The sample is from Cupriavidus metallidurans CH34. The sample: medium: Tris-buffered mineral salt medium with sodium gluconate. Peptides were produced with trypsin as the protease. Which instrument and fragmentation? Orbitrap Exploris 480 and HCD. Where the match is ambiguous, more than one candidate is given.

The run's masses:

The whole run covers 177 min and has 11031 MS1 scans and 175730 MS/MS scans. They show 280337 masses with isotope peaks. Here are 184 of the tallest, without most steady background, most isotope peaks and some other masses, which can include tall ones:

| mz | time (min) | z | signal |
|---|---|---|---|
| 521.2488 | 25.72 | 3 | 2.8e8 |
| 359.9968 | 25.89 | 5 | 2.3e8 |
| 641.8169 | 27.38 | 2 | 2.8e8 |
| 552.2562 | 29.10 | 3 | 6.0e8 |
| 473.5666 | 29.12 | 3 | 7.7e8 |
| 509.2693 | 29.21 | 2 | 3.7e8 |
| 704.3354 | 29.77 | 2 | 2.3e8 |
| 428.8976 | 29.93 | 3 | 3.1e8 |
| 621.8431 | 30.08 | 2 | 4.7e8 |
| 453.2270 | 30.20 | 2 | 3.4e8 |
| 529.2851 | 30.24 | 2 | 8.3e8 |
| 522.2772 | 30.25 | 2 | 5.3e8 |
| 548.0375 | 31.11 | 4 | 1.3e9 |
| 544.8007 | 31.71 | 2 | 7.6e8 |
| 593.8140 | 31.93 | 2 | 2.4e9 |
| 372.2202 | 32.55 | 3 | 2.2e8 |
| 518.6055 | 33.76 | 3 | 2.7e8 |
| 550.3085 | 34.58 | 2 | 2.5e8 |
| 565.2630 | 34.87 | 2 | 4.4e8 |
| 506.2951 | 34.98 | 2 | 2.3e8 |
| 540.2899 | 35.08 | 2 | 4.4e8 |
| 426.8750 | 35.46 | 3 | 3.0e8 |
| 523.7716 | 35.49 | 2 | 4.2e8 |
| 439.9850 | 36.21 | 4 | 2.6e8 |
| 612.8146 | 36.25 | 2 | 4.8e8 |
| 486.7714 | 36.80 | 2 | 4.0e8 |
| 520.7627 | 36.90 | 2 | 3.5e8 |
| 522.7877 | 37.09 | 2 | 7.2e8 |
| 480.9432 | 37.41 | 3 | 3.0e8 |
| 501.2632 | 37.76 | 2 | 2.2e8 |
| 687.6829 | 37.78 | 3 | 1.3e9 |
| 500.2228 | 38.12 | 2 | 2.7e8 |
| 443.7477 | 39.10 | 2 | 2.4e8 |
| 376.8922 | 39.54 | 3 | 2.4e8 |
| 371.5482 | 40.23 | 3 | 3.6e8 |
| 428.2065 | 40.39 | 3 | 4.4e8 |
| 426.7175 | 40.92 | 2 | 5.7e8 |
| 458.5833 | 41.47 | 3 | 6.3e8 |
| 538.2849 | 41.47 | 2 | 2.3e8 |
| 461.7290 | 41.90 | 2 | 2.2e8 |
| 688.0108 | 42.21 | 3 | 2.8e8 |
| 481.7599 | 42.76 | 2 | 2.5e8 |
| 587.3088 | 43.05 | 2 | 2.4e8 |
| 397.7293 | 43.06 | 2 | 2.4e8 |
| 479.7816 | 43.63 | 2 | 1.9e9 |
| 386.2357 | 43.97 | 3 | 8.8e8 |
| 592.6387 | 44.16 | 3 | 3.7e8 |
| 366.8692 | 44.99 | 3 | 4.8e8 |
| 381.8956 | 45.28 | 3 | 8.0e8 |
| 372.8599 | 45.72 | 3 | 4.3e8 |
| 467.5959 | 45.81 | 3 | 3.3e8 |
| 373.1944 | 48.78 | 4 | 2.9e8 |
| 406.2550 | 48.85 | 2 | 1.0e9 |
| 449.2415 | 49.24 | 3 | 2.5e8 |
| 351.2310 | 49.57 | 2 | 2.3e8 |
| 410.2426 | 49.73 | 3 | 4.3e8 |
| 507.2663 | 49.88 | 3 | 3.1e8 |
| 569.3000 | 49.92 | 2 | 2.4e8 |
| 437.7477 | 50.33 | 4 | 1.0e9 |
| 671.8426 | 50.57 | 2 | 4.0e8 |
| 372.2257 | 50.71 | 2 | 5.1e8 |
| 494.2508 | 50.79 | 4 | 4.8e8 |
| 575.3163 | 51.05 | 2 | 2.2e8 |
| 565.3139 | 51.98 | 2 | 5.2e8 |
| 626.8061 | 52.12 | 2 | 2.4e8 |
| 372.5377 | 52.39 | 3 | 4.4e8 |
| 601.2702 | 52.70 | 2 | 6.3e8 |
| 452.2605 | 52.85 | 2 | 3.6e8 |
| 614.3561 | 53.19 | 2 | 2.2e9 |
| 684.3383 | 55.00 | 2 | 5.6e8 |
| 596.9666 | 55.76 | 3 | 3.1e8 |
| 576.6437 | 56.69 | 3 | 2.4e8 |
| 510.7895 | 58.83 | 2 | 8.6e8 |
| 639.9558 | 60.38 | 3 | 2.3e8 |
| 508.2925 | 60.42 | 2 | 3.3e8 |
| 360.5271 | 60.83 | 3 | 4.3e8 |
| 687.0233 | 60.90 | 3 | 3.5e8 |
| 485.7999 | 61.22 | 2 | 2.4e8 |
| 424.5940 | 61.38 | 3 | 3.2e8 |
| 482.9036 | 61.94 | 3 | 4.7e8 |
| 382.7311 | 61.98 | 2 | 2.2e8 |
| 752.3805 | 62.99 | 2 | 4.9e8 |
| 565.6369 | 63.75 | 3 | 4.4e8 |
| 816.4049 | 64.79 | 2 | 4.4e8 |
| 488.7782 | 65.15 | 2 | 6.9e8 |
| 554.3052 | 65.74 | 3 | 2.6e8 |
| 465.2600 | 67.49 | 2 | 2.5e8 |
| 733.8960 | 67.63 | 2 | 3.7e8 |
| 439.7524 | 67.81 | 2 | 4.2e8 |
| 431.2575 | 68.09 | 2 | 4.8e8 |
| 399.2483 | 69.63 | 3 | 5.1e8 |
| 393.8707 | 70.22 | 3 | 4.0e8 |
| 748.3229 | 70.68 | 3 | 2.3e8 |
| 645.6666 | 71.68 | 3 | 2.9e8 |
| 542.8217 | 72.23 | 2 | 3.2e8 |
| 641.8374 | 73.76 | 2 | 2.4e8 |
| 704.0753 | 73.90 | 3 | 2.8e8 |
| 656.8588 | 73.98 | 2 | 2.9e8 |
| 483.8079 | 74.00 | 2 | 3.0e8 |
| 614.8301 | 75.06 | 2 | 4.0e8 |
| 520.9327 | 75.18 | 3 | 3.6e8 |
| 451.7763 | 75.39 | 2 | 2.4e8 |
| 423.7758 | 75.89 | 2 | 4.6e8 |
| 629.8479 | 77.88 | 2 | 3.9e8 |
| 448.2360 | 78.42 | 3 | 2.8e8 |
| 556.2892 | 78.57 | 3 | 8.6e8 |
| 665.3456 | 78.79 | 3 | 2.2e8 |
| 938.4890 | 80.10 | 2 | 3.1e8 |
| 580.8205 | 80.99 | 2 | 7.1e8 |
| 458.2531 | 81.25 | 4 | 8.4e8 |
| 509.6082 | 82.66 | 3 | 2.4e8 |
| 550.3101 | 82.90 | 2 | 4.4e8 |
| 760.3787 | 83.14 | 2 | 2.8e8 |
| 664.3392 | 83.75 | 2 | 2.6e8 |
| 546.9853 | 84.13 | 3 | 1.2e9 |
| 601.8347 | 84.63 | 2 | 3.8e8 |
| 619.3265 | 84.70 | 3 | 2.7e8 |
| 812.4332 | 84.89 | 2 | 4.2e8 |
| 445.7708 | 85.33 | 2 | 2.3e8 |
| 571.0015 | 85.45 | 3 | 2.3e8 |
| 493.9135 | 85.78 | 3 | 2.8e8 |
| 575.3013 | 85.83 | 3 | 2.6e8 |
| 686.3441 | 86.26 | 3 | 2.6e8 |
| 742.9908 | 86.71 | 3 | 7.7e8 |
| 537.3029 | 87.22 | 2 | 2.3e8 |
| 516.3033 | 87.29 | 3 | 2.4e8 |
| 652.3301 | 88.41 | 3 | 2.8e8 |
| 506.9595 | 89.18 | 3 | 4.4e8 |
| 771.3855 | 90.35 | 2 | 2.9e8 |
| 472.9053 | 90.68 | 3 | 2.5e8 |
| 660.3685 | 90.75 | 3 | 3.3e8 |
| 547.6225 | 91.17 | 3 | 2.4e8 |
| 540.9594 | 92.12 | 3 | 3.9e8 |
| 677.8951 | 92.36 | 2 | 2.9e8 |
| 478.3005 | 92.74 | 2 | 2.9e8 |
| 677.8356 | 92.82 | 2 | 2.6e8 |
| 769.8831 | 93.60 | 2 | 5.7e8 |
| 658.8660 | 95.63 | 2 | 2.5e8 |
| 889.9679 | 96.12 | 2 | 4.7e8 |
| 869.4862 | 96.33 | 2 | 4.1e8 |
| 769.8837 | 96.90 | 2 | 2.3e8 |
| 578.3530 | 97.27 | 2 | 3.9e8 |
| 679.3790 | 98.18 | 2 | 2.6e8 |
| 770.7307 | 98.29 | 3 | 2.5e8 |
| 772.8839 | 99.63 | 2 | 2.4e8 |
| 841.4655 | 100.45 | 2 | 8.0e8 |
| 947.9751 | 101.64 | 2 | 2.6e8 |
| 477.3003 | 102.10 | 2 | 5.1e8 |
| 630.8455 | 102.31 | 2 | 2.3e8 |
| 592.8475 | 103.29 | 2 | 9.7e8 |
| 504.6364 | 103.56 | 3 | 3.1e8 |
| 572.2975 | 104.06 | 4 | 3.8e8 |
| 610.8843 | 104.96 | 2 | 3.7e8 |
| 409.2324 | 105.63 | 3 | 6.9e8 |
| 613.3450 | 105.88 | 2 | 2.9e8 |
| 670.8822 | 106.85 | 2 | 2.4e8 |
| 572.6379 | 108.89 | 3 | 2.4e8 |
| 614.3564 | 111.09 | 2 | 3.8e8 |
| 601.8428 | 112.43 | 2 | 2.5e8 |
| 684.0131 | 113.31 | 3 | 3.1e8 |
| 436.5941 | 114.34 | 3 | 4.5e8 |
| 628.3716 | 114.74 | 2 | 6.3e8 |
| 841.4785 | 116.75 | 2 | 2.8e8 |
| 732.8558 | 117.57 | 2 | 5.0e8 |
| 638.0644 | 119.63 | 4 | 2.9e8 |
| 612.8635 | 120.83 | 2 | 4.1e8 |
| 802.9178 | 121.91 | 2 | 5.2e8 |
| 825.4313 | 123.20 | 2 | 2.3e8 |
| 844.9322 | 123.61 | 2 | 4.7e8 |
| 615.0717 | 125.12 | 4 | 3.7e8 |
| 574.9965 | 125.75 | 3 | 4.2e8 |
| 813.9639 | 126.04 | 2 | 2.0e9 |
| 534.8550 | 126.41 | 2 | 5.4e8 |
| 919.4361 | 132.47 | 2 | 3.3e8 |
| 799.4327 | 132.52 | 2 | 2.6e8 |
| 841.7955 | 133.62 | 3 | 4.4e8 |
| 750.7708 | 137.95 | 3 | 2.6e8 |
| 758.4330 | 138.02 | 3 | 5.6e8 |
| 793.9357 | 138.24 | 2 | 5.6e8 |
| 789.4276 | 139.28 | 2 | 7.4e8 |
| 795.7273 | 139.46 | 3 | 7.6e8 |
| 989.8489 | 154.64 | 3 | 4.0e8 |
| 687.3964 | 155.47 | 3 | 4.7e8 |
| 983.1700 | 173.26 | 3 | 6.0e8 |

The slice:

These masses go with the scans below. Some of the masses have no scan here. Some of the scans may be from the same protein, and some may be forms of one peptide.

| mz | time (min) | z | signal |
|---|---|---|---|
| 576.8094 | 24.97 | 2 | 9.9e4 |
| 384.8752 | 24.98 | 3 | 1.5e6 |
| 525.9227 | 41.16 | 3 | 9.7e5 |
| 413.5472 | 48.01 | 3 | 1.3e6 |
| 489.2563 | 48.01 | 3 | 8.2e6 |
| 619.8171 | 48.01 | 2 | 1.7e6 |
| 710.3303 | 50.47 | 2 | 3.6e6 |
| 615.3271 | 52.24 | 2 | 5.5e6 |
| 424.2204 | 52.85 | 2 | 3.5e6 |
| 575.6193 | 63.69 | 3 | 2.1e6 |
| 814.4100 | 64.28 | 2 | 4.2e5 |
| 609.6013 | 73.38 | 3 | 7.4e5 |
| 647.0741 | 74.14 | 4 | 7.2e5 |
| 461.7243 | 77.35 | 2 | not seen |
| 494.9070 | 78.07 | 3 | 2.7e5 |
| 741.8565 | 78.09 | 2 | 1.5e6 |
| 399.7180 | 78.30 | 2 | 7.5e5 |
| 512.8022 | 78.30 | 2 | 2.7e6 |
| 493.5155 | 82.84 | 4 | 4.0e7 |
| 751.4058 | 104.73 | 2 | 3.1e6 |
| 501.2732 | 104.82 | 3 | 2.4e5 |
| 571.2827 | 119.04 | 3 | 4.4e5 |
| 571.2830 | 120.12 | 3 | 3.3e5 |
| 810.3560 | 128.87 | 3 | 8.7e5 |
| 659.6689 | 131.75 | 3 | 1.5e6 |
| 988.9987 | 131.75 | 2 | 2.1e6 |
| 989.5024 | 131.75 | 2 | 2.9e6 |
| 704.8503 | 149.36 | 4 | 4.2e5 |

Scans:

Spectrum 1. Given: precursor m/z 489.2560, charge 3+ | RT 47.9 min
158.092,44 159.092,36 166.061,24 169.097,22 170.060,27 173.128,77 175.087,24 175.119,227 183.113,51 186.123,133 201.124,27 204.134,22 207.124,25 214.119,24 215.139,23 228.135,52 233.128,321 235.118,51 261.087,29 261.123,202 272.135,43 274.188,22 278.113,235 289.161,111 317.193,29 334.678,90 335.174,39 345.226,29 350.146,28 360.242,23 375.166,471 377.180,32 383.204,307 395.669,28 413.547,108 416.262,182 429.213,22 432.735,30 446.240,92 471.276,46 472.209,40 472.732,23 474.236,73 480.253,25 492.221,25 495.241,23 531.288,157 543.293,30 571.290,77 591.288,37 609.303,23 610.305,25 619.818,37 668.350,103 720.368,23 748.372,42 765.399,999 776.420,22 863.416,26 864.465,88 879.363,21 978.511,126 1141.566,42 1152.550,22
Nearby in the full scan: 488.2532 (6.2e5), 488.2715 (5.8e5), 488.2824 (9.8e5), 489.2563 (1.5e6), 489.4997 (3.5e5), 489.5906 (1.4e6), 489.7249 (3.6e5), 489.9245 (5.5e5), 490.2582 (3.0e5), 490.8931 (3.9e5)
Top candidate: AGVPYNVPHDAAVR, 99%
Fragment ions:
- y1, 175.119
- y2, 274.188
- y3, 345.226
- y4, 416.262
- y5, 531.288
- y6, 668.350
- y6^2, 334.678
- y7, 765.399
- y7^2, 383.204
- y8, 864.465
- y8^2, 432.735
- y9, 978.511
- y10, 1141.566
- y10^2, 571.290
- y11^2, 619.818
- y11^3, 413.547
- b3, 228.135
- y1-NH3, 158.092
- y7-NH3, 748.372
- int. NV-CO, 186.123
- int. PH-CO, 207.124
- int. NV, 214.119
- int. PY-CO, 233.128
- int. PH, 235.118
- int. PY, 261.123
- int. YN, 278.113
- int. PHD, 350.146
- int. PYN, 375.166
- int. YNV, 377.180
- int. VPYN, 474.236
- int. PHDAA, 492.221
- int. PHDAAV, 591.288

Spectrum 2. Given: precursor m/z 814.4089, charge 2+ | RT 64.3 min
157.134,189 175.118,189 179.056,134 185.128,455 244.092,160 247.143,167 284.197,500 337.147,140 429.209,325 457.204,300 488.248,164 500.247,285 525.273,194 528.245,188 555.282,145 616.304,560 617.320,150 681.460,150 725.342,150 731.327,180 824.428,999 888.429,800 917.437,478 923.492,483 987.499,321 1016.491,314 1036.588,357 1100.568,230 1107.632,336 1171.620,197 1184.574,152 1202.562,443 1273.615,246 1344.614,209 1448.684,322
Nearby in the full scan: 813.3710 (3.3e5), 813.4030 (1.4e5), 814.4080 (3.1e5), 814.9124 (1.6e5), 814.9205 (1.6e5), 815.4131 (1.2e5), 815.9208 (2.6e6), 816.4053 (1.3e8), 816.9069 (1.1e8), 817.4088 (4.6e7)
Top candidate: AN[Deamidated]GGGVAIVPTAPEAM[Oxidation]R, 80%
Fragment ions:
- y1, 175.118
- y8, 888.429
- y9, 987.499
- y10, 1100.568
- y11, 1171.620
- b3, 244.092
- b6, 457.204
- b7, 528.245
- y8-CH4SO, 824.428
- y9-CH4SO, 923.492
- y10-CH4SO, 1036.588
- a6, 429.209
- a7, 500.247
- int. VAI, 284.197

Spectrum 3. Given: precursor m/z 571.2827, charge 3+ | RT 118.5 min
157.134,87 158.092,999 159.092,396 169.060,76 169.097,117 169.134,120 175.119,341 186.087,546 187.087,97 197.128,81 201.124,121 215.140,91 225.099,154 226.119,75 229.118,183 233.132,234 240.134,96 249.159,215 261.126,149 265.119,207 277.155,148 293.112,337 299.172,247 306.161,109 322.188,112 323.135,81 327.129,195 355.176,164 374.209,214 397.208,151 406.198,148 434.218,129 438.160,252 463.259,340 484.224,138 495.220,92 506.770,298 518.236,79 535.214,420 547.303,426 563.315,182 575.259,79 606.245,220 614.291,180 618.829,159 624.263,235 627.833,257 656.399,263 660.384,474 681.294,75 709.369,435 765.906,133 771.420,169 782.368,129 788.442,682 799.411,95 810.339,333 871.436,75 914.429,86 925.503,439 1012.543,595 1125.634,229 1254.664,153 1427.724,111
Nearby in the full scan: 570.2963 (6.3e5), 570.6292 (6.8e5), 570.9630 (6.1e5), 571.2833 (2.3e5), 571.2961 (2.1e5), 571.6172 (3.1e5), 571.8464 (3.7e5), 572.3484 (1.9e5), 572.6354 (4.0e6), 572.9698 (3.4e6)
Top candidate: EYHLEAELLYEFR, 90%
Fragment ions:
- y1, 175.119
- y2, 322.188
- y3^2, 226.119
- y4, 614.291
- b2, 293.112
- y1-NH3, 158.092
- y5-H2O, 709.369
- b8-H2O^2, 484.224
- a2, 265.119

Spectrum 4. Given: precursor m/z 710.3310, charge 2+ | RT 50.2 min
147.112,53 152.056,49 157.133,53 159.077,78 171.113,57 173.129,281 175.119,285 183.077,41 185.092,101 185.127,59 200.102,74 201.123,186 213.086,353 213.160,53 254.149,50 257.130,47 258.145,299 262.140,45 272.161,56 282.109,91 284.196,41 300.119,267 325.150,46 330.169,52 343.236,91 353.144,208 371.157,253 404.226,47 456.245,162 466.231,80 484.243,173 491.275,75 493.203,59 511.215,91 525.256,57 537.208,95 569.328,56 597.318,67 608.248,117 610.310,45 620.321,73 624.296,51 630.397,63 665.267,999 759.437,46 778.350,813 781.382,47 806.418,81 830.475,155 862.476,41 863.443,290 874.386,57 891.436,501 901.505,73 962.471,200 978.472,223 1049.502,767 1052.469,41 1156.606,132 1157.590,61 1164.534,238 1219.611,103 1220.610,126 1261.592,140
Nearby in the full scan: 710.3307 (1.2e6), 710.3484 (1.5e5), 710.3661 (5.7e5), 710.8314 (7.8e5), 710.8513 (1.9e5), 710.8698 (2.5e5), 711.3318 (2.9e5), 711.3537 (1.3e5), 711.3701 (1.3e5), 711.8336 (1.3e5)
Top candidate: SAPDSALLGAC[Carbamidomethyl]SDR, 99%
Fragment ions:
- y1, 175.119
- y4, 537.208
- y5, 608.248
- y6, 665.267
- y7, 778.350
- y8, 891.436
- y9, 962.471
- y10, 1049.502
- y10^2, 525.256
- y11, 1164.534
- y12, 1261.592
- b2, 159.077
- b4, 371.157
- b4-H2O, 353.144
- b6-H2O, 511.215
- b7-H2O, 624.296
- int. AL-CO, 157.133
- int. LG, 171.113
- int. PD-CO, 185.092
- int. AL, 185.127
- int. PD, 213.086
- int. SAL-H2O, 254.149
- int. SAL, 272.161
- int. PDS-H2O, 282.109
- int. LLG, 284.196
- int. PDS, 300.119
- int. PDSAL, 484.243
Probable co-eluting peptide: AQGM[Oxidation]DAAELIQTR [z=2] - b2 200.102, y3 404.226, y5 630.397, y6 759.437, y7 830.475, y8 901.505

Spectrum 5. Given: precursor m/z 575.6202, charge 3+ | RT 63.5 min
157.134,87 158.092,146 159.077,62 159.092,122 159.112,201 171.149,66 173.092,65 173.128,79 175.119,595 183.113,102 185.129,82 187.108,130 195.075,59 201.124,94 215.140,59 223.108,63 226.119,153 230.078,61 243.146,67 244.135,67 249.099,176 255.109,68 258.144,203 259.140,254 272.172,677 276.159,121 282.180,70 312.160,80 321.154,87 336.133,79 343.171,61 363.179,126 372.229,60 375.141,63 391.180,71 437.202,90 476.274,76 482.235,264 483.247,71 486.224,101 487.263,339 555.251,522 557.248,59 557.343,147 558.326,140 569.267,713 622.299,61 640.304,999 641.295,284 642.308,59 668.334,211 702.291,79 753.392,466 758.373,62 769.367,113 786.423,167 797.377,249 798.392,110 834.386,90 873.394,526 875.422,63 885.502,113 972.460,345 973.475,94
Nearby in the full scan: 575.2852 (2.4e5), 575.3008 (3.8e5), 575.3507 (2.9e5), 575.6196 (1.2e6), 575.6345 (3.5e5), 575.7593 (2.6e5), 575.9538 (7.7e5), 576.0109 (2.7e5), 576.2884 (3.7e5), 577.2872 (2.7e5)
Top candidate: NKEGTLDDVLASGSYR, 99%
Fragment ions:
- y1, 175.119
- y4, 482.235
- y5, 569.267
- y6, 640.304
- y7, 753.392
- b2, 243.146
- b7, 758.373
- b8, 873.394
- b8^2, 437.202
- b9, 972.460
- y1-NH3, 158.092
- y2-NH3, 321.154
- y13-H2O^2, 668.334
- b2-NH3, 226.119
- b13-NH3^2, 642.308
- int. LA-CO, 157.134
- int. GT, 159.077
- int. LA, 185.129
- int. TL, 215.140
- int. KE, 258.144
Probable co-eluting peptide: DRAPDLEVDGEMHGDSALDEK [z=4] - b3 343.171, y3 391.180, b5 555.251, b7 797.377, y8 834.386

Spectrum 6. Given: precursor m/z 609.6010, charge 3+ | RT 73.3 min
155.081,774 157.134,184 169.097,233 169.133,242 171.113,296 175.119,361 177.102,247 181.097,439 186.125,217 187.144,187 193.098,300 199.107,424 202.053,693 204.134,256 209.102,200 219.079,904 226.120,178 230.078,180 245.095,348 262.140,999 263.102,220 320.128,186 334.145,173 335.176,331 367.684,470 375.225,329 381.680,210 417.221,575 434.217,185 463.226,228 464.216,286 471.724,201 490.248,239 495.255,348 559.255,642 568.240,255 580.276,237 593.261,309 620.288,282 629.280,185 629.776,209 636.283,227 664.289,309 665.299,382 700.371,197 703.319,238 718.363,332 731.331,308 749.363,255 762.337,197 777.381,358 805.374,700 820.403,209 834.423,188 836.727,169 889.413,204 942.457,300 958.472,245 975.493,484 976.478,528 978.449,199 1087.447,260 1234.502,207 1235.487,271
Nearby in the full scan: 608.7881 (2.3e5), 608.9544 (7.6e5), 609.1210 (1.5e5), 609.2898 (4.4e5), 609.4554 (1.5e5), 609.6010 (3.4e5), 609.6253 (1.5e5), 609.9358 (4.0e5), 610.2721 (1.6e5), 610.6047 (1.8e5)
Top candidate: AM[Oxidation]FGFDEAHSVEDIDK, 95%
Fragment ions:
- y2, 262.140
- y3, 375.225
- y4, 490.248
- y6, 718.363
- y8, 942.457
- y8^2, 471.724
- y11^2, 629.280
- y13^2, 731.331
- b2, 219.079
- y8-NH3^2, 463.226
- y11-H2O^2, 620.288
- b2-CH4SO, 155.081
- y11^2 M+1, 629.776

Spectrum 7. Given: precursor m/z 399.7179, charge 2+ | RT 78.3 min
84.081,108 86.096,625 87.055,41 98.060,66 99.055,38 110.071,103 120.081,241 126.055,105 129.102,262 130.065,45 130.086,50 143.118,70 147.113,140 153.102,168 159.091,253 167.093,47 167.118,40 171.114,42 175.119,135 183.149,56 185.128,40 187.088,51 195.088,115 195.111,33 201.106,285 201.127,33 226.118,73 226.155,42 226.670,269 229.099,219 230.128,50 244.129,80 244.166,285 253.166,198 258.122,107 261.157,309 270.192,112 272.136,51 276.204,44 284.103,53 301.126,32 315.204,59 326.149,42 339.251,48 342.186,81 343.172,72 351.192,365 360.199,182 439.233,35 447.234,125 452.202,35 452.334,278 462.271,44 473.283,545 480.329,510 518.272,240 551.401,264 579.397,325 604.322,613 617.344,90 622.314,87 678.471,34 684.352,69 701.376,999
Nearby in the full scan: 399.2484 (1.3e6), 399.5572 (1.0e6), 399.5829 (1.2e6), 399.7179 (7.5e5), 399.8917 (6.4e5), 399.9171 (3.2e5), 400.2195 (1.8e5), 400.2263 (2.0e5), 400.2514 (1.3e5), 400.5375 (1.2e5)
Top candidate: PPMLANR, 98%
Fragment ions:
- y1, 175.119
- y3, 360.199
- y4, 473.283
- y5, 604.322
- y6, 701.376
- y6^2, 351.192
- b2, 195.111
- b4, 439.233
- y2-NH3, 272.136
- y3-H2O, 342.186
- y3-NH3, 343.172
- y6-NH3, 684.352
- a2, 167.118
- immonium L/I, 86.096
- immonium N, 87.055

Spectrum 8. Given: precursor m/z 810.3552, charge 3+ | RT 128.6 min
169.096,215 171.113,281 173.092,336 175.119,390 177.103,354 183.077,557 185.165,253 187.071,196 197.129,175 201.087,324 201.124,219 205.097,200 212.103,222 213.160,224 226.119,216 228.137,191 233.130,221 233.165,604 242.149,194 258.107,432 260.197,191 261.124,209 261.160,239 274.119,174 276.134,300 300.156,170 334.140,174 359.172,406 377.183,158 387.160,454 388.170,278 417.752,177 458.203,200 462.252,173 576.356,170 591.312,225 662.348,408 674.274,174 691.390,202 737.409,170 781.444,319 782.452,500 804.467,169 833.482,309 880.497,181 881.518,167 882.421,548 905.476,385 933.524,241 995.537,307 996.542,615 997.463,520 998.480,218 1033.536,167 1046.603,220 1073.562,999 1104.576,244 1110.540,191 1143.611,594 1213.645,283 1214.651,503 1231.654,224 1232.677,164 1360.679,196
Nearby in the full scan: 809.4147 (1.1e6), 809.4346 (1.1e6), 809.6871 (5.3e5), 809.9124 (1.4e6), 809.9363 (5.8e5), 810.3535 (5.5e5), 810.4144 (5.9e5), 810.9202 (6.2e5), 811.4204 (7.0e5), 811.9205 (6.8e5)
Top candidate: DGDLC[Carbamidomethyl]LIDAGC[Carbamidomethyl]ELDGYASDITR, 90%
Fragment ions:
- y1, 175.119
- y5, 591.312
- y6, 662.348
- y8, 882.421
- y9, 997.463
- y10, 1110.540
- b6, 674.274
Probable co-eluting peptide: EAGFAFDVAYTSVLK [z=2] - b2 201.087, b3 258.107, y2 260.197, y7 781.444, y9 995.537, y11 1213.645

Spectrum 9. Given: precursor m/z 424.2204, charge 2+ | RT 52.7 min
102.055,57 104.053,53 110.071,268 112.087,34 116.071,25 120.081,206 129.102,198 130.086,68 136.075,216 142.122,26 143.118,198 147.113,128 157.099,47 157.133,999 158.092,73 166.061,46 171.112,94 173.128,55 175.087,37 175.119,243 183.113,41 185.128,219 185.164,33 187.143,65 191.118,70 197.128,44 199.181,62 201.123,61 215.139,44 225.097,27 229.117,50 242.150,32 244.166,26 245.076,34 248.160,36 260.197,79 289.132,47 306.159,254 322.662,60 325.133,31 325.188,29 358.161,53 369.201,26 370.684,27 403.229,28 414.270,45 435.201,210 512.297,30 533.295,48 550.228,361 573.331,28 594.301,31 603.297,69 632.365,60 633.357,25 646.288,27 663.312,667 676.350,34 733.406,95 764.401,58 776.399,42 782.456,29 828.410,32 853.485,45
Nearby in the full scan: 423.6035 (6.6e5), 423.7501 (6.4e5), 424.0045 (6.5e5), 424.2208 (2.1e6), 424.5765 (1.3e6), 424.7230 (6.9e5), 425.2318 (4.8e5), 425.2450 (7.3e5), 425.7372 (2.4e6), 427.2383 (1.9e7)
Top candidate: ALLDEMR, 98%
Fragment ions:
- y1, 175.119
- y2, 306.159
- y3, 435.201
- y4, 550.228
- y5, 663.312
- y6, 776.399
- b2, 185.128
- y1-NH3, 158.092
- y2-NH3, 289.132
- y5-NH3, 646.288
- a2, 157.133
- int. LD-CO, 201.123
- int. LD, 229.117
- int. DE, 245.076
- int. LDE, 358.161
- immonium E, 102.055
- immonium M, 104.053
- immonium R-NH3, 112.087

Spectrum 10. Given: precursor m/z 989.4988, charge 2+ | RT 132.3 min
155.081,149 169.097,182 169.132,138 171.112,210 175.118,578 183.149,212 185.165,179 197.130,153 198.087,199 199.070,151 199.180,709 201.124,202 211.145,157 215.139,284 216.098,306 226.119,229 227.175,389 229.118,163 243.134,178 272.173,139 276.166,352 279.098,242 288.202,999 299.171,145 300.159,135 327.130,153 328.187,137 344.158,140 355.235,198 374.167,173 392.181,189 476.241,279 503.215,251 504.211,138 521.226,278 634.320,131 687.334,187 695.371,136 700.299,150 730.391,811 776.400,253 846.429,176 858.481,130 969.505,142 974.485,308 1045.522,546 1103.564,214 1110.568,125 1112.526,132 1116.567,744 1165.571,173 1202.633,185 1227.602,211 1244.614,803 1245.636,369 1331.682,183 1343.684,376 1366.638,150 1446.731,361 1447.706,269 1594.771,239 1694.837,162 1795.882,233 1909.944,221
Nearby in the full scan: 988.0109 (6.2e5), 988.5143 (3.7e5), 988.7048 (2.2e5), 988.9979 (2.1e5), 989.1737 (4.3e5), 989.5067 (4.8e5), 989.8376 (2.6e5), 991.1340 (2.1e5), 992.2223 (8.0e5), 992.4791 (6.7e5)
Top candidate: ELYDLVQAAQDAAIAETR at M+1, 99%
Fragment ions:
- y1, 175.118
- y2, 276.166
- y4, 476.241
- y8, 846.429
- y9, 974.485
- y10, 1045.522
- y11, 1116.567
- y12, 1244.614
- y13, 1343.684
- b2, 243.134
- b4, 521.226
- y12-NH3, 1227.602
- b4-H2O, 503.215
- a2, 215.139
- int. VQA, 299.171
- int. DLV, 328.187
- int. LYD, 392.181

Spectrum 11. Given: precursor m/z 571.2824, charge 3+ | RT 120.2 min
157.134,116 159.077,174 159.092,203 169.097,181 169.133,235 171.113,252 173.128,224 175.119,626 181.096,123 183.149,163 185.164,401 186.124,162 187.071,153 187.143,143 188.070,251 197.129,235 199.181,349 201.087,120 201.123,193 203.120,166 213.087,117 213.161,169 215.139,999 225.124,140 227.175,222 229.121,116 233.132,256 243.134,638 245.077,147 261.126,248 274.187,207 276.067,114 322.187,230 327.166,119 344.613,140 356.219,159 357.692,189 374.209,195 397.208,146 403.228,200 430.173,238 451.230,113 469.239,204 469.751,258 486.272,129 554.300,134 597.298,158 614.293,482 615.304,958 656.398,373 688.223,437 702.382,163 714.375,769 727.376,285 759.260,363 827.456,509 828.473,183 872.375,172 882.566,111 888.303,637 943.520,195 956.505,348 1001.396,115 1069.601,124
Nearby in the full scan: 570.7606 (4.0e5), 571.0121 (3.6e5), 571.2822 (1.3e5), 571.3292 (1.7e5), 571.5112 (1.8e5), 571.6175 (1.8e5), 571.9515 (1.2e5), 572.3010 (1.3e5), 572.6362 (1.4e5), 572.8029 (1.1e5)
The same precursor as scan 3, but 2 min later. Recurring here: that scan's y1, y2 and y4.
Top candidate: EYHLEAELLYEFR, 90%
Fragment ions:
- y1, 175.119
- y2, 322.187
- y3, 451.230
- y4, 614.293
- y5, 727.376
- b3, 430.173
- b7, 872.375

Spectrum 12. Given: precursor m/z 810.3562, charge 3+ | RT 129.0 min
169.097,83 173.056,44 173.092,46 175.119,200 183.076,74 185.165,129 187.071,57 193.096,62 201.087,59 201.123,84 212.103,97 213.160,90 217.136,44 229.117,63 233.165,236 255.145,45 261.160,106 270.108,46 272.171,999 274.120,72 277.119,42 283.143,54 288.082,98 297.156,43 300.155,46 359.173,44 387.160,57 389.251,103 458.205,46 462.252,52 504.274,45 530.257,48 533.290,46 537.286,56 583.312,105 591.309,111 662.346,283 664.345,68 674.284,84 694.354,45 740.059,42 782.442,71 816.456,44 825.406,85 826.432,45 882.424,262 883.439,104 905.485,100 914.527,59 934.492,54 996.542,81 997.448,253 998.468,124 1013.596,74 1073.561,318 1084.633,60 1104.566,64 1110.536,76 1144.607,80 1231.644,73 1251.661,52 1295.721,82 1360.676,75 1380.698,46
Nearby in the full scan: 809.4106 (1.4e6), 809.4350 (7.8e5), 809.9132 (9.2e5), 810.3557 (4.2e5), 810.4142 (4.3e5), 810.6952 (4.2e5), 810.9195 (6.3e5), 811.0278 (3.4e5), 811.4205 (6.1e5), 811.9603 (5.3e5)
Same precursor as scan 8 and at about the same time. Shared peaks include scan 8's b6, y1, y5, y6, y8, y9 and y10.
Top candidate: DGDLC[Carbamidomethyl]LIDAGC[Carbamidomethyl]ELDGYASDITR, 99%
Fragment ions:
- y1, 175.119
- y3, 389.251
- y4, 504.274
- y5, 591.309
- y6, 662.346
- y7, 825.406
- y8, 882.424
- y9, 997.448
- y10, 1110.536
- b2, 173.056
- b3, 288.082
- b6, 674.284
- int. IDA, 300.155
Probable co-eluting peptide: LFEGTPAQMLASLDK [z=2] - b2 261.160, y4 462.252, y5 533.290, y10 1073.561, y13 1360.676

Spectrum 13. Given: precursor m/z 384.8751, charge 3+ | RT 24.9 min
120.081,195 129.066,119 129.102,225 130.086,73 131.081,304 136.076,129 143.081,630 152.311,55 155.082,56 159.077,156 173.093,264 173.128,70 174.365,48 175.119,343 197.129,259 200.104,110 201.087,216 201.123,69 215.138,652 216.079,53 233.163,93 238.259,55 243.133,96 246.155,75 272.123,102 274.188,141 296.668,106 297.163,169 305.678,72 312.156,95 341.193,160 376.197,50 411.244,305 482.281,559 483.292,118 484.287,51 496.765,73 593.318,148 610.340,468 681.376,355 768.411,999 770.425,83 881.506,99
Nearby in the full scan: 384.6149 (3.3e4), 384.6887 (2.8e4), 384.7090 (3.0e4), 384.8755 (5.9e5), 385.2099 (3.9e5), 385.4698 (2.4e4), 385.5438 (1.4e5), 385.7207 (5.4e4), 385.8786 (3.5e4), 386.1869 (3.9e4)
Top candidate: AAEISAQAHVR, 99%
Fragment ions:
- y1, 175.119
- y2, 274.188
- y3, 411.244
- y4, 482.281
- y5, 610.340
- y5^2, 305.678
- y6, 681.376
- y6^2, 341.193
- y7, 768.411
- y8, 881.506
- b2, 143.081
- b3, 272.123
- y5-NH3, 593.318
- y5-NH3^2, 297.163
- y7-NH3^2, 376.197
- y9-H2O^2, 496.765
- int. SA-CO, 131.081
- int. SA, 159.077
- int. AE-CO, 173.093
- int. IS-CO, 173.128
- int. AQ, 200.104
- int. AE, 201.087
- int. IS, 201.123
- int. EI-CO, 215.138
- int. EI, 243.133

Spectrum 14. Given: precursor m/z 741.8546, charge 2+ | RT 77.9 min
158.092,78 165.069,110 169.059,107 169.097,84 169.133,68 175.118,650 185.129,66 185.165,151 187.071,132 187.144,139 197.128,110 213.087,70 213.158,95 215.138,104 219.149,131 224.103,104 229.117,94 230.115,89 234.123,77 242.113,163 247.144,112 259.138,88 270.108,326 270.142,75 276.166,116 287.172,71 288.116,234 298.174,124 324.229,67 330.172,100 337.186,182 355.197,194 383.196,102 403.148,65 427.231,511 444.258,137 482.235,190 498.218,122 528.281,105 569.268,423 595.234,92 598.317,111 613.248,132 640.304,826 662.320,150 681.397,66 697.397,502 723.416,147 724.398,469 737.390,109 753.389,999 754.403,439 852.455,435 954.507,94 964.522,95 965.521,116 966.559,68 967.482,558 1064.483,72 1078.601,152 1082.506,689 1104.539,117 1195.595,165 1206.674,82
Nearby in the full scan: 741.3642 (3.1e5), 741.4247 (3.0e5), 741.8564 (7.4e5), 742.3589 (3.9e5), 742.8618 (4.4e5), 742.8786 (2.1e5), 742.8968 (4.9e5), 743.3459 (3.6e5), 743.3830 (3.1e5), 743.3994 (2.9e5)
Against scan 5, the neutral mass is about 242.14 Da lighter. Shared peaks include that scan's y1, y4, y5, y6 and y7.
Top candidate: EGTLDDVLASGSYR, 99%
Fragment ions:
- y1, 175.118
- y4, 482.235
- y5, 569.268
- y6, 640.304
- y7, 753.389
- y8, 852.455
- y9, 967.482
- y10, 1082.506
- y11, 1195.595
- b2, 187.071
- b3, 288.116
- y1-NH3, 158.092
- b2-H2O, 169.059
- b3-H2O, 270.108
- b4-H2O, 383.196
- b5-H2O, 498.218
- b6-H2O, 613.248
- int. LA, 185.129
- int. VL-CO, 185.165
- int. TL-CO, 187.144
- int. TL-H2O, 197.128
- int. VL, 213.158
- int. TL, 215.138
- int. LD, 229.117

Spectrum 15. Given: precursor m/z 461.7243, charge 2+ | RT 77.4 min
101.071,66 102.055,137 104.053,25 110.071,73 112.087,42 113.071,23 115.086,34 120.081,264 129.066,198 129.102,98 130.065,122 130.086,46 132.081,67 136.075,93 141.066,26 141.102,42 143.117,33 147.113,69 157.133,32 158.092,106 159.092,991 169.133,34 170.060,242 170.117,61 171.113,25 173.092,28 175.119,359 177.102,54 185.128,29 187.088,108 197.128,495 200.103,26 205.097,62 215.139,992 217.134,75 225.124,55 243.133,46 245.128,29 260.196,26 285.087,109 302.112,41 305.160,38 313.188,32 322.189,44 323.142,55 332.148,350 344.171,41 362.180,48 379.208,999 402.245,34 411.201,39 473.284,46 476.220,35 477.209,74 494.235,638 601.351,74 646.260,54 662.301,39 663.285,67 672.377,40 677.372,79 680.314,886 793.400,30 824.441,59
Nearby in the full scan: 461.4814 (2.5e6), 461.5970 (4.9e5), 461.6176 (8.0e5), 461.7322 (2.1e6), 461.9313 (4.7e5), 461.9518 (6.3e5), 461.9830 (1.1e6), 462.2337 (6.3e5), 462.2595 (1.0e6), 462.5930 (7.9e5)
Top candidate: EIWDGFR, 99%
Fragment ions:
- y1, 175.119
- y2, 322.189
- y3, 379.208
- y4, 494.235
- y5, 680.314
- y6, 793.400
- b2, 243.133
- y1-NH3, 158.092
- y2-NH3, 305.160
- y3-NH3, 362.180
- y4-H2O, 476.220
- y4-NH3, 477.209
- y5-H2O, 662.301
- y5-NH3, 663.285
- y5-NH3^2, 332.148
- b2-H2O, 225.124
- b3-H2O, 411.201
- a1, 102.055
- a2, 215.139
- int. GF-CO, 177.102
- int. GF, 205.097
- int. WD, 302.112
- immonium R-NH3, 112.087
- immonium F, 120.081
- immonium W, 159.092

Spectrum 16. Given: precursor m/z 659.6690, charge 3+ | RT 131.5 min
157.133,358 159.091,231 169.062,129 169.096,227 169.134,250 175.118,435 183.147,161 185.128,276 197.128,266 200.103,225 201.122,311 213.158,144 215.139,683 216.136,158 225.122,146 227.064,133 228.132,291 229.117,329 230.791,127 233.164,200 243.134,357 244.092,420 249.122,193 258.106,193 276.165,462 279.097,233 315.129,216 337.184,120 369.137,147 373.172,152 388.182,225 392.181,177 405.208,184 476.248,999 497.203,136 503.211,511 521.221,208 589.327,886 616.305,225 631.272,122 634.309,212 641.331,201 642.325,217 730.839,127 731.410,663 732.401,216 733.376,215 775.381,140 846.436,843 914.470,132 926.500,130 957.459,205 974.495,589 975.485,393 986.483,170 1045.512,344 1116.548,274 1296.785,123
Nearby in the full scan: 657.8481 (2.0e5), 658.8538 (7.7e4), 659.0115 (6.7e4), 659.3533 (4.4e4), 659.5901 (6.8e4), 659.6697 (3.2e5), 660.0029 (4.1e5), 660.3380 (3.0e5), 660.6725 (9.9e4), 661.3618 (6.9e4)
Top candidate: ELYDLVQAAQDAAIAETR, 99%
Fragment ions:
- y1, 175.118
- y2, 276.165
- y3, 405.208
- y4, 476.248
- y5, 589.327
- y7, 731.410
- y8, 846.436
- y9, 974.495
- y10, 1045.512
- y11, 1116.548
- b2, 243.134
- b4, 521.221
- b5, 634.309
- b6, 733.376
- y9-NH3, 957.459
- b2-H2O, 225.122
- b3-H2O, 388.182
- b4-H2O, 503.211
- b5-H2O, 616.305
- b8-H2O, 914.470
- b9-NH3, 986.483
- a2, 215.139
- int. AI-CO, 157.133
- int. AI, 185.128
- int. QA, 200.103
- int. DL-CO, 201.122
- int. LV, 213.158
- int. VQ, 228.132
- int. DL, 229.117
- int. QD, 244.092
- int. DAA, 258.106
- int. YD, 279.097
- int. AQD, 315.129
- int. LYD, 392.181

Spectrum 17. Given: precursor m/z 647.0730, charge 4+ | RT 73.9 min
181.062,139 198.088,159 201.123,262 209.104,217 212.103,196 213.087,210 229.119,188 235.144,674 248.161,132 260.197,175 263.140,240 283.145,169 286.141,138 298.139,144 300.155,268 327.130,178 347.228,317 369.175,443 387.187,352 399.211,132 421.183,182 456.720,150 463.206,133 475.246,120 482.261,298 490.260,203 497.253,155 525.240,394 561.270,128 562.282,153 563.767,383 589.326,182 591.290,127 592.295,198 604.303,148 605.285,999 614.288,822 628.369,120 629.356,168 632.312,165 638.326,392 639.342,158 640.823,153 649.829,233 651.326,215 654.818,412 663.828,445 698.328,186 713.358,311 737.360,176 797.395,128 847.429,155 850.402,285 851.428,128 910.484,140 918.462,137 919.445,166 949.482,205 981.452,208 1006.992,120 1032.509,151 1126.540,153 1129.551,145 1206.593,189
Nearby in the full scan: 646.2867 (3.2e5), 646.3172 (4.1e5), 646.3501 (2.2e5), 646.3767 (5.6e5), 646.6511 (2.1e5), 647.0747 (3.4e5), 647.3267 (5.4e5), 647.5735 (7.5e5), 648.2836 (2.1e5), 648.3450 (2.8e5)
Top candidate: HGAQSVAYNSIVATGPNAC[Carbamidomethyl]VLHYR, 90%
Fragment ions:
- y3, 475.246
- y6, 847.429
- y6^3, 283.145
- y7, 918.462
- y8, 1032.509
- y9, 1129.551
- y16^3, 591.290
- b7, 651.326
- b13^2, 649.829
- b5-H2O, 463.206
- b6-H2O, 562.282
- b13-H2O^2, 640.823

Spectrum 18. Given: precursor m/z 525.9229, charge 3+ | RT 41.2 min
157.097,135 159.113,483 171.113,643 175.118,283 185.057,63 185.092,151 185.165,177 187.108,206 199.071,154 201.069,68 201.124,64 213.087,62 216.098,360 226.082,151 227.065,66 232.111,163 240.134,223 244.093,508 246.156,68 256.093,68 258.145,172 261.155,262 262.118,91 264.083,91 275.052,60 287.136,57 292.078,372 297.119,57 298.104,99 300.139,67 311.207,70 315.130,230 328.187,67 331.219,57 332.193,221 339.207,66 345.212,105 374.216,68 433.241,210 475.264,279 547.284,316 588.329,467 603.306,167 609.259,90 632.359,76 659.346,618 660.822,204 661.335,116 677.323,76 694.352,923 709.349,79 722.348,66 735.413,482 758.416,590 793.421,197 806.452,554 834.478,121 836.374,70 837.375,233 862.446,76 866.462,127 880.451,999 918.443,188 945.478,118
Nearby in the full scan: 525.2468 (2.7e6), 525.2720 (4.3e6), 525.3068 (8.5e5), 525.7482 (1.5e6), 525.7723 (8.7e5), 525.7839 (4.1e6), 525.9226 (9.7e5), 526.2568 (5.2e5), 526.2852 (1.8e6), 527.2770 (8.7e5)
Top candidate: SAPDSALLGAC[Carbamidomethyl]SDRR, 85%
Fragment ions:
- y1, 175.118
- y2, 331.219
- y11^2, 603.306
- y12^2, 660.822
- y13^2, 709.349

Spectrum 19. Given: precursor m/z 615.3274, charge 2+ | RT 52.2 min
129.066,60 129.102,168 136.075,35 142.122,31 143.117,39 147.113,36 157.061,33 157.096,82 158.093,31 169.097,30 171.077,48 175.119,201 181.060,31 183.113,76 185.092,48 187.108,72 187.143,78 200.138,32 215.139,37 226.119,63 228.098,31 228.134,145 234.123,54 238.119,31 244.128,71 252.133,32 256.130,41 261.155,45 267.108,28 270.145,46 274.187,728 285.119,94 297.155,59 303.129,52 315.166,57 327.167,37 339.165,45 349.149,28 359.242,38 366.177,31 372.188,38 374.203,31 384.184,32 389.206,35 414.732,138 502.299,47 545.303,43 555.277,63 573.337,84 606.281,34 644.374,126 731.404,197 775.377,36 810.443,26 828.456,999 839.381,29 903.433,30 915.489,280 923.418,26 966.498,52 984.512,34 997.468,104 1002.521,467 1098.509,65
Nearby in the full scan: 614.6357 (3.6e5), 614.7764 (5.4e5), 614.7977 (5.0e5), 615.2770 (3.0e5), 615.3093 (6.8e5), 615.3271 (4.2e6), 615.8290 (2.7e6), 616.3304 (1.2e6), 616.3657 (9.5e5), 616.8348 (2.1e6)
Top candidate: AGVSSPSAALDVR, 99%
Fragment ions:
- y1, 175.119
- y2, 274.187
- y4, 502.299
- y5, 573.337
- y6, 644.374
- y7, 731.404
- y8, 828.456
- y8^2, 414.732
- y9, 915.489
- y10, 1002.521
- b2, 129.066
- b3, 228.134
- b4, 315.166
- y1-NH3, 158.093
- y3-NH3, 372.188
- y8-H2O, 810.443
- y10-H2O, 984.512
- b4-H2O, 297.155
- b5-H2O, 384.184
- a3, 200.138
- int. GV-CO, 129.102
- int. GV, 157.096
- int. VS-H2O, 169.097
- int. SP, 185.092
- int. VS, 187.108
- int. GVS-H2O, 226.119
- int. PSA-H2O, 238.119
- int. GVS, 244.128
- int. PSA, 256.130
- int. PSAA, 327.167
- int. PSAALD, 555.277

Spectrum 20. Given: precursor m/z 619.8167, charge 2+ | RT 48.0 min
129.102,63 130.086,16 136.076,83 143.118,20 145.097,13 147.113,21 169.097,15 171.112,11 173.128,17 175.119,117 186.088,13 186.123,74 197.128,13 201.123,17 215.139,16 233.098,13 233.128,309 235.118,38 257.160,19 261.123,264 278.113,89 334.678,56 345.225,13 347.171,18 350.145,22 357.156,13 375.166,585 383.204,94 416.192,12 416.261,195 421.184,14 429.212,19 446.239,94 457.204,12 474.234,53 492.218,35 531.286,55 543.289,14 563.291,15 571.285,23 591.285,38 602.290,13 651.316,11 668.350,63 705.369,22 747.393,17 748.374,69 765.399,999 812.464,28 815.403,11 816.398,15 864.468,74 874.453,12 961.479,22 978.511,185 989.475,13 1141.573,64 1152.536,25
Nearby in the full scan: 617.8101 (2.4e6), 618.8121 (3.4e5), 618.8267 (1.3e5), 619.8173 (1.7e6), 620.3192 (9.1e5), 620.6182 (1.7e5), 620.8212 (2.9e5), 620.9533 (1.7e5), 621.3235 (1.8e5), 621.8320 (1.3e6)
Compared with scan 1, this peptide measures about 227.13 Da lighter. The two peak together, so the shorter may have broken off the longer in the ion source. Recurring here: scan 1's y5, y6, y6^2, y7, y7^2, y8, y9 and y10.
Top candidate: PYNVPHDAAVR, 99%
Fragment ions:
- y1, 175.119
- y3, 345.225
- y4, 416.261
- y5, 531.286
- y6, 668.350
- y6^2, 334.678
- y7, 765.399
- y7^2, 383.204
- y8, 864.468
- y9, 978.511
- y10, 1141.573
- b2, 261.123
- b3, 375.166
- b4, 474.234
- b5, 571.285
- y2-NH3, 257.160
- y6-NH3, 651.316
- y7-H2O, 747.393
- y7-NH3, 748.374
- y9-NH3, 961.479
- b3-H2O, 357.156
- b4-NH3, 457.204
- a2, 233.128
- a3, 347.171
- a4, 446.239
- a5, 543.289
- int. AV-CO, 143.118
- int. AV, 171.112
- int. VP, 197.128
- int. PH, 235.118
- int. YN, 278.113
- int. PHD, 350.145
- int. PHDA, 421.184
- int. PHDAA, 492.218
- int. PHDAAV, 591.285
- immonium Y, 136.076

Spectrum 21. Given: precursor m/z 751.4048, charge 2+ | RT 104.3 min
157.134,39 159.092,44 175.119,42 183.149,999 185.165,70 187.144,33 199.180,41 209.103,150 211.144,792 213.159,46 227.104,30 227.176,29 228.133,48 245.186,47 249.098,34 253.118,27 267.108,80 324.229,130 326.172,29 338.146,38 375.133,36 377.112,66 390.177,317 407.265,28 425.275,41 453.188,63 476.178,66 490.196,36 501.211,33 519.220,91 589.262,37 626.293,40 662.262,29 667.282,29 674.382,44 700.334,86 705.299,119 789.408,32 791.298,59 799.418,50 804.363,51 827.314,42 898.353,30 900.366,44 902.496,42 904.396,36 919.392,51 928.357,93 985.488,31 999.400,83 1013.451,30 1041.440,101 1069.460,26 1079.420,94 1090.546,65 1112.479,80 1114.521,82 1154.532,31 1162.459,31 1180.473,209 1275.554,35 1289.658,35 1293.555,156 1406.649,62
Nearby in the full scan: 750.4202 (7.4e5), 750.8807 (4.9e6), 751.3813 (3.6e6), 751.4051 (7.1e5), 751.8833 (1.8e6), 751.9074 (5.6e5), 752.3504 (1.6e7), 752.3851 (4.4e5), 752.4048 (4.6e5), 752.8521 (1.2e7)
Top candidate: VLAQGMLDTGLLDR, 90%
Fragment ions:
- y1, 175.119
- y6, 674.382
- y7, 789.408
- y8, 902.496
- y10, 1090.546
- y12, 1289.658
- b2, 213.159
- a2, 185.165

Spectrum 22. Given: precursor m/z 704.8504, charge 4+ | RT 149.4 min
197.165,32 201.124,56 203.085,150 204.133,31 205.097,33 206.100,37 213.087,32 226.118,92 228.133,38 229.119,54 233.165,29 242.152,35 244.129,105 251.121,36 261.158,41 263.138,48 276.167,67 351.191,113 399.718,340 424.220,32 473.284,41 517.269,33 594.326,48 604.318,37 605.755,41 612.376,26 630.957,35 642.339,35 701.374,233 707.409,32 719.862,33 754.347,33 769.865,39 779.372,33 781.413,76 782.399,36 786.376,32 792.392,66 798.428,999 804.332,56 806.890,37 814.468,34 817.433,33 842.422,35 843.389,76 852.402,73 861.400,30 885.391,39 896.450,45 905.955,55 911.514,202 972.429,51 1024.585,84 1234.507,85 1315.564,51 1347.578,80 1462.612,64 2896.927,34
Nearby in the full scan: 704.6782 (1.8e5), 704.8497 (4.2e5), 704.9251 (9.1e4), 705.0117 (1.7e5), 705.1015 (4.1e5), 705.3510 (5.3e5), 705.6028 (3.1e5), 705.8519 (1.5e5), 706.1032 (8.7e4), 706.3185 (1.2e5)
Relative to scan 7, this peptide measures about 2017.95 Da heavier. The peaks in common include scan 7's y4, y5, y6 and y6^2.
Top candidate: AMFGFDEAHSVEDIDKLLPPMLANR, 90%
Fragment ions:
- y4, 473.284
- y5, 604.318
- y6, 701.374
- y6^2, 351.191
- y7, 798.428
- y7^2, 399.718
- y8, 911.514
- y9, 1024.585
- b2, 203.085
- y7-NH3, 781.413
- int. VE-CO, 201.124
- int. FG, 205.097
- int. VE, 229.119
- int. DK, 244.129

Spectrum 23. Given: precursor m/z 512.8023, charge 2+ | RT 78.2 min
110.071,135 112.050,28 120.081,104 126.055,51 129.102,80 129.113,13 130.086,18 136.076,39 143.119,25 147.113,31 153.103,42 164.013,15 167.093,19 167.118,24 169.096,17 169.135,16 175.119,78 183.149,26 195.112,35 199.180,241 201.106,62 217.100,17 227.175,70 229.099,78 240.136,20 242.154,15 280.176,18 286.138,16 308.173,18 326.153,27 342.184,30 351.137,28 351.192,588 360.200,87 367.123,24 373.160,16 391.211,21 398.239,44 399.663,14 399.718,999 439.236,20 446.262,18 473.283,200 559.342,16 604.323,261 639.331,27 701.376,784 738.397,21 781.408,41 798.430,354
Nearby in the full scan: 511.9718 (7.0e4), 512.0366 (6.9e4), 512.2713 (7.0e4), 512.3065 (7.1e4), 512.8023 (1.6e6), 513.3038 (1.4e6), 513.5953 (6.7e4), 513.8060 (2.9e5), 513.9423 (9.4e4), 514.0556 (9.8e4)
Compared with scan 7, the neutral mass is about 226.17 Da heavier. The two peak together, so the shorter may have broken off the longer in the ion source. Shared peaks include scan 7's y1, y3, y4, y5, y6 and y6^2.
Top candidate: LLPPMLANR, 99%
Fragment ions:
- y1, 175.119
- y3, 360.200
- y4, 473.283
- y5, 604.323
- y6, 701.376
- y6^2, 351.192
- y7, 798.430
- y7^2, 399.718
- b2, 227.175
- y7-NH3, 781.408
- a2, 199.180
- int. PP-CO, 167.118
- int. PP, 195.112
- int. PM-CO, 201.106
- int. PM, 229.099
- int. PPM, 326.153
- int. PML, 342.184
- int. LPPM, 439.236
- immonium R, 129.113

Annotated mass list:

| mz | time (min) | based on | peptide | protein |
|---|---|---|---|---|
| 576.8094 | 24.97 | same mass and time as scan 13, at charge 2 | AAEISAQAHVR | pepP |
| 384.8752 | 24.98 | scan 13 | AAEISAQAHVR | pepP |
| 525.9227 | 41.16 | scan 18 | SAPDSALLGAC[Carbamidomethyl]SDRR | pepP |
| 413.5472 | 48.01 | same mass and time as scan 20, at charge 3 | PYNVPHDAAVR | pepP |
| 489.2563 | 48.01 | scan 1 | AGVPYNVPHDAAVR | pepP |
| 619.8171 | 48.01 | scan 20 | PYNVPHDAAVR | pepP |
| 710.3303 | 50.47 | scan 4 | SAPDSALLGAC[Carbamidomethyl]SDR | pepP |
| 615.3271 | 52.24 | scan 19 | AGVSSPSAALDVR | pepP |
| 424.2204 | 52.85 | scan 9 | ALLDEMR | pepP |
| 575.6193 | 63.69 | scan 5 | NKEGTLDDVLASGSYR | pepP |
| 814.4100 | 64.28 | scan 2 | AN[Deamidated]GGGVAIVPTAPEAM[Oxidation]R (uncertain) | pepP, if the peptide is right |
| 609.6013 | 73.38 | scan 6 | AM[Oxidation]FGFDEAHSVEDIDK | pepP |
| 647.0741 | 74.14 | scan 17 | HGAQSVAYNSIVATGPNAC[Carbamidomethyl]VLHYR | pepP |
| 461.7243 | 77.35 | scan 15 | EIWDGFR | pepP |
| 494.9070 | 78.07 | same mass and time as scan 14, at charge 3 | EGTLDDVLASGSYR | pepP |
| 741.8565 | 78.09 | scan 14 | EGTLDDVLASGSYR | pepP |
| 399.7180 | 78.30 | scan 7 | PPMLANR | pepP |
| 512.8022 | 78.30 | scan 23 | LLPPMLANR | pepP |
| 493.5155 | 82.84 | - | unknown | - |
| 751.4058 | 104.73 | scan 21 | VLAQGMLDTGLLDR | pepP |
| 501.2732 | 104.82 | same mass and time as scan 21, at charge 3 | VLAQGMLDTGLLDR | pepP |
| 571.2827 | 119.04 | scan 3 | EYHLEAELLYEFR | pepP |
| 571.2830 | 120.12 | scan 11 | EYHLEAELLYEFR | pepP |
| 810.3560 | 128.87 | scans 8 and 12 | DGDLC[Carbamidomethyl]LIDAGC[Carbamidomethyl]ELDGYASDITR | pepP |
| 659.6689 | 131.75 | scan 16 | ELYDLVQAAQDAAIAETR | pepP |
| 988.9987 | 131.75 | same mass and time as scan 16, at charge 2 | ELYDLVQAAQDAAIAETR | pepP |
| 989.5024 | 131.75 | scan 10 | ELYDLVQAAQDAAIAETR at M+1 | pepP |
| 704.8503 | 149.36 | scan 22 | AMFGFDEAHSVEDIDKLLPPMLANR | pepP |

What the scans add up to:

- Scans 1, 3, 4, 5, 6, 7, 8, 9, 10, 11, 12, 13, 14, 15, 16, 17, 18, 19, 20, 21, 22 and 23: 19 peptides of Xaa-Pro aminopeptidase (pepP, Q1LRA8). These scans cover residues 2-16, 94-100, 108-132, 162-181, 195-205, 216-228, 230-253, 261-282 and 296-357 of its 465 residues. Scan 2 may belong here too.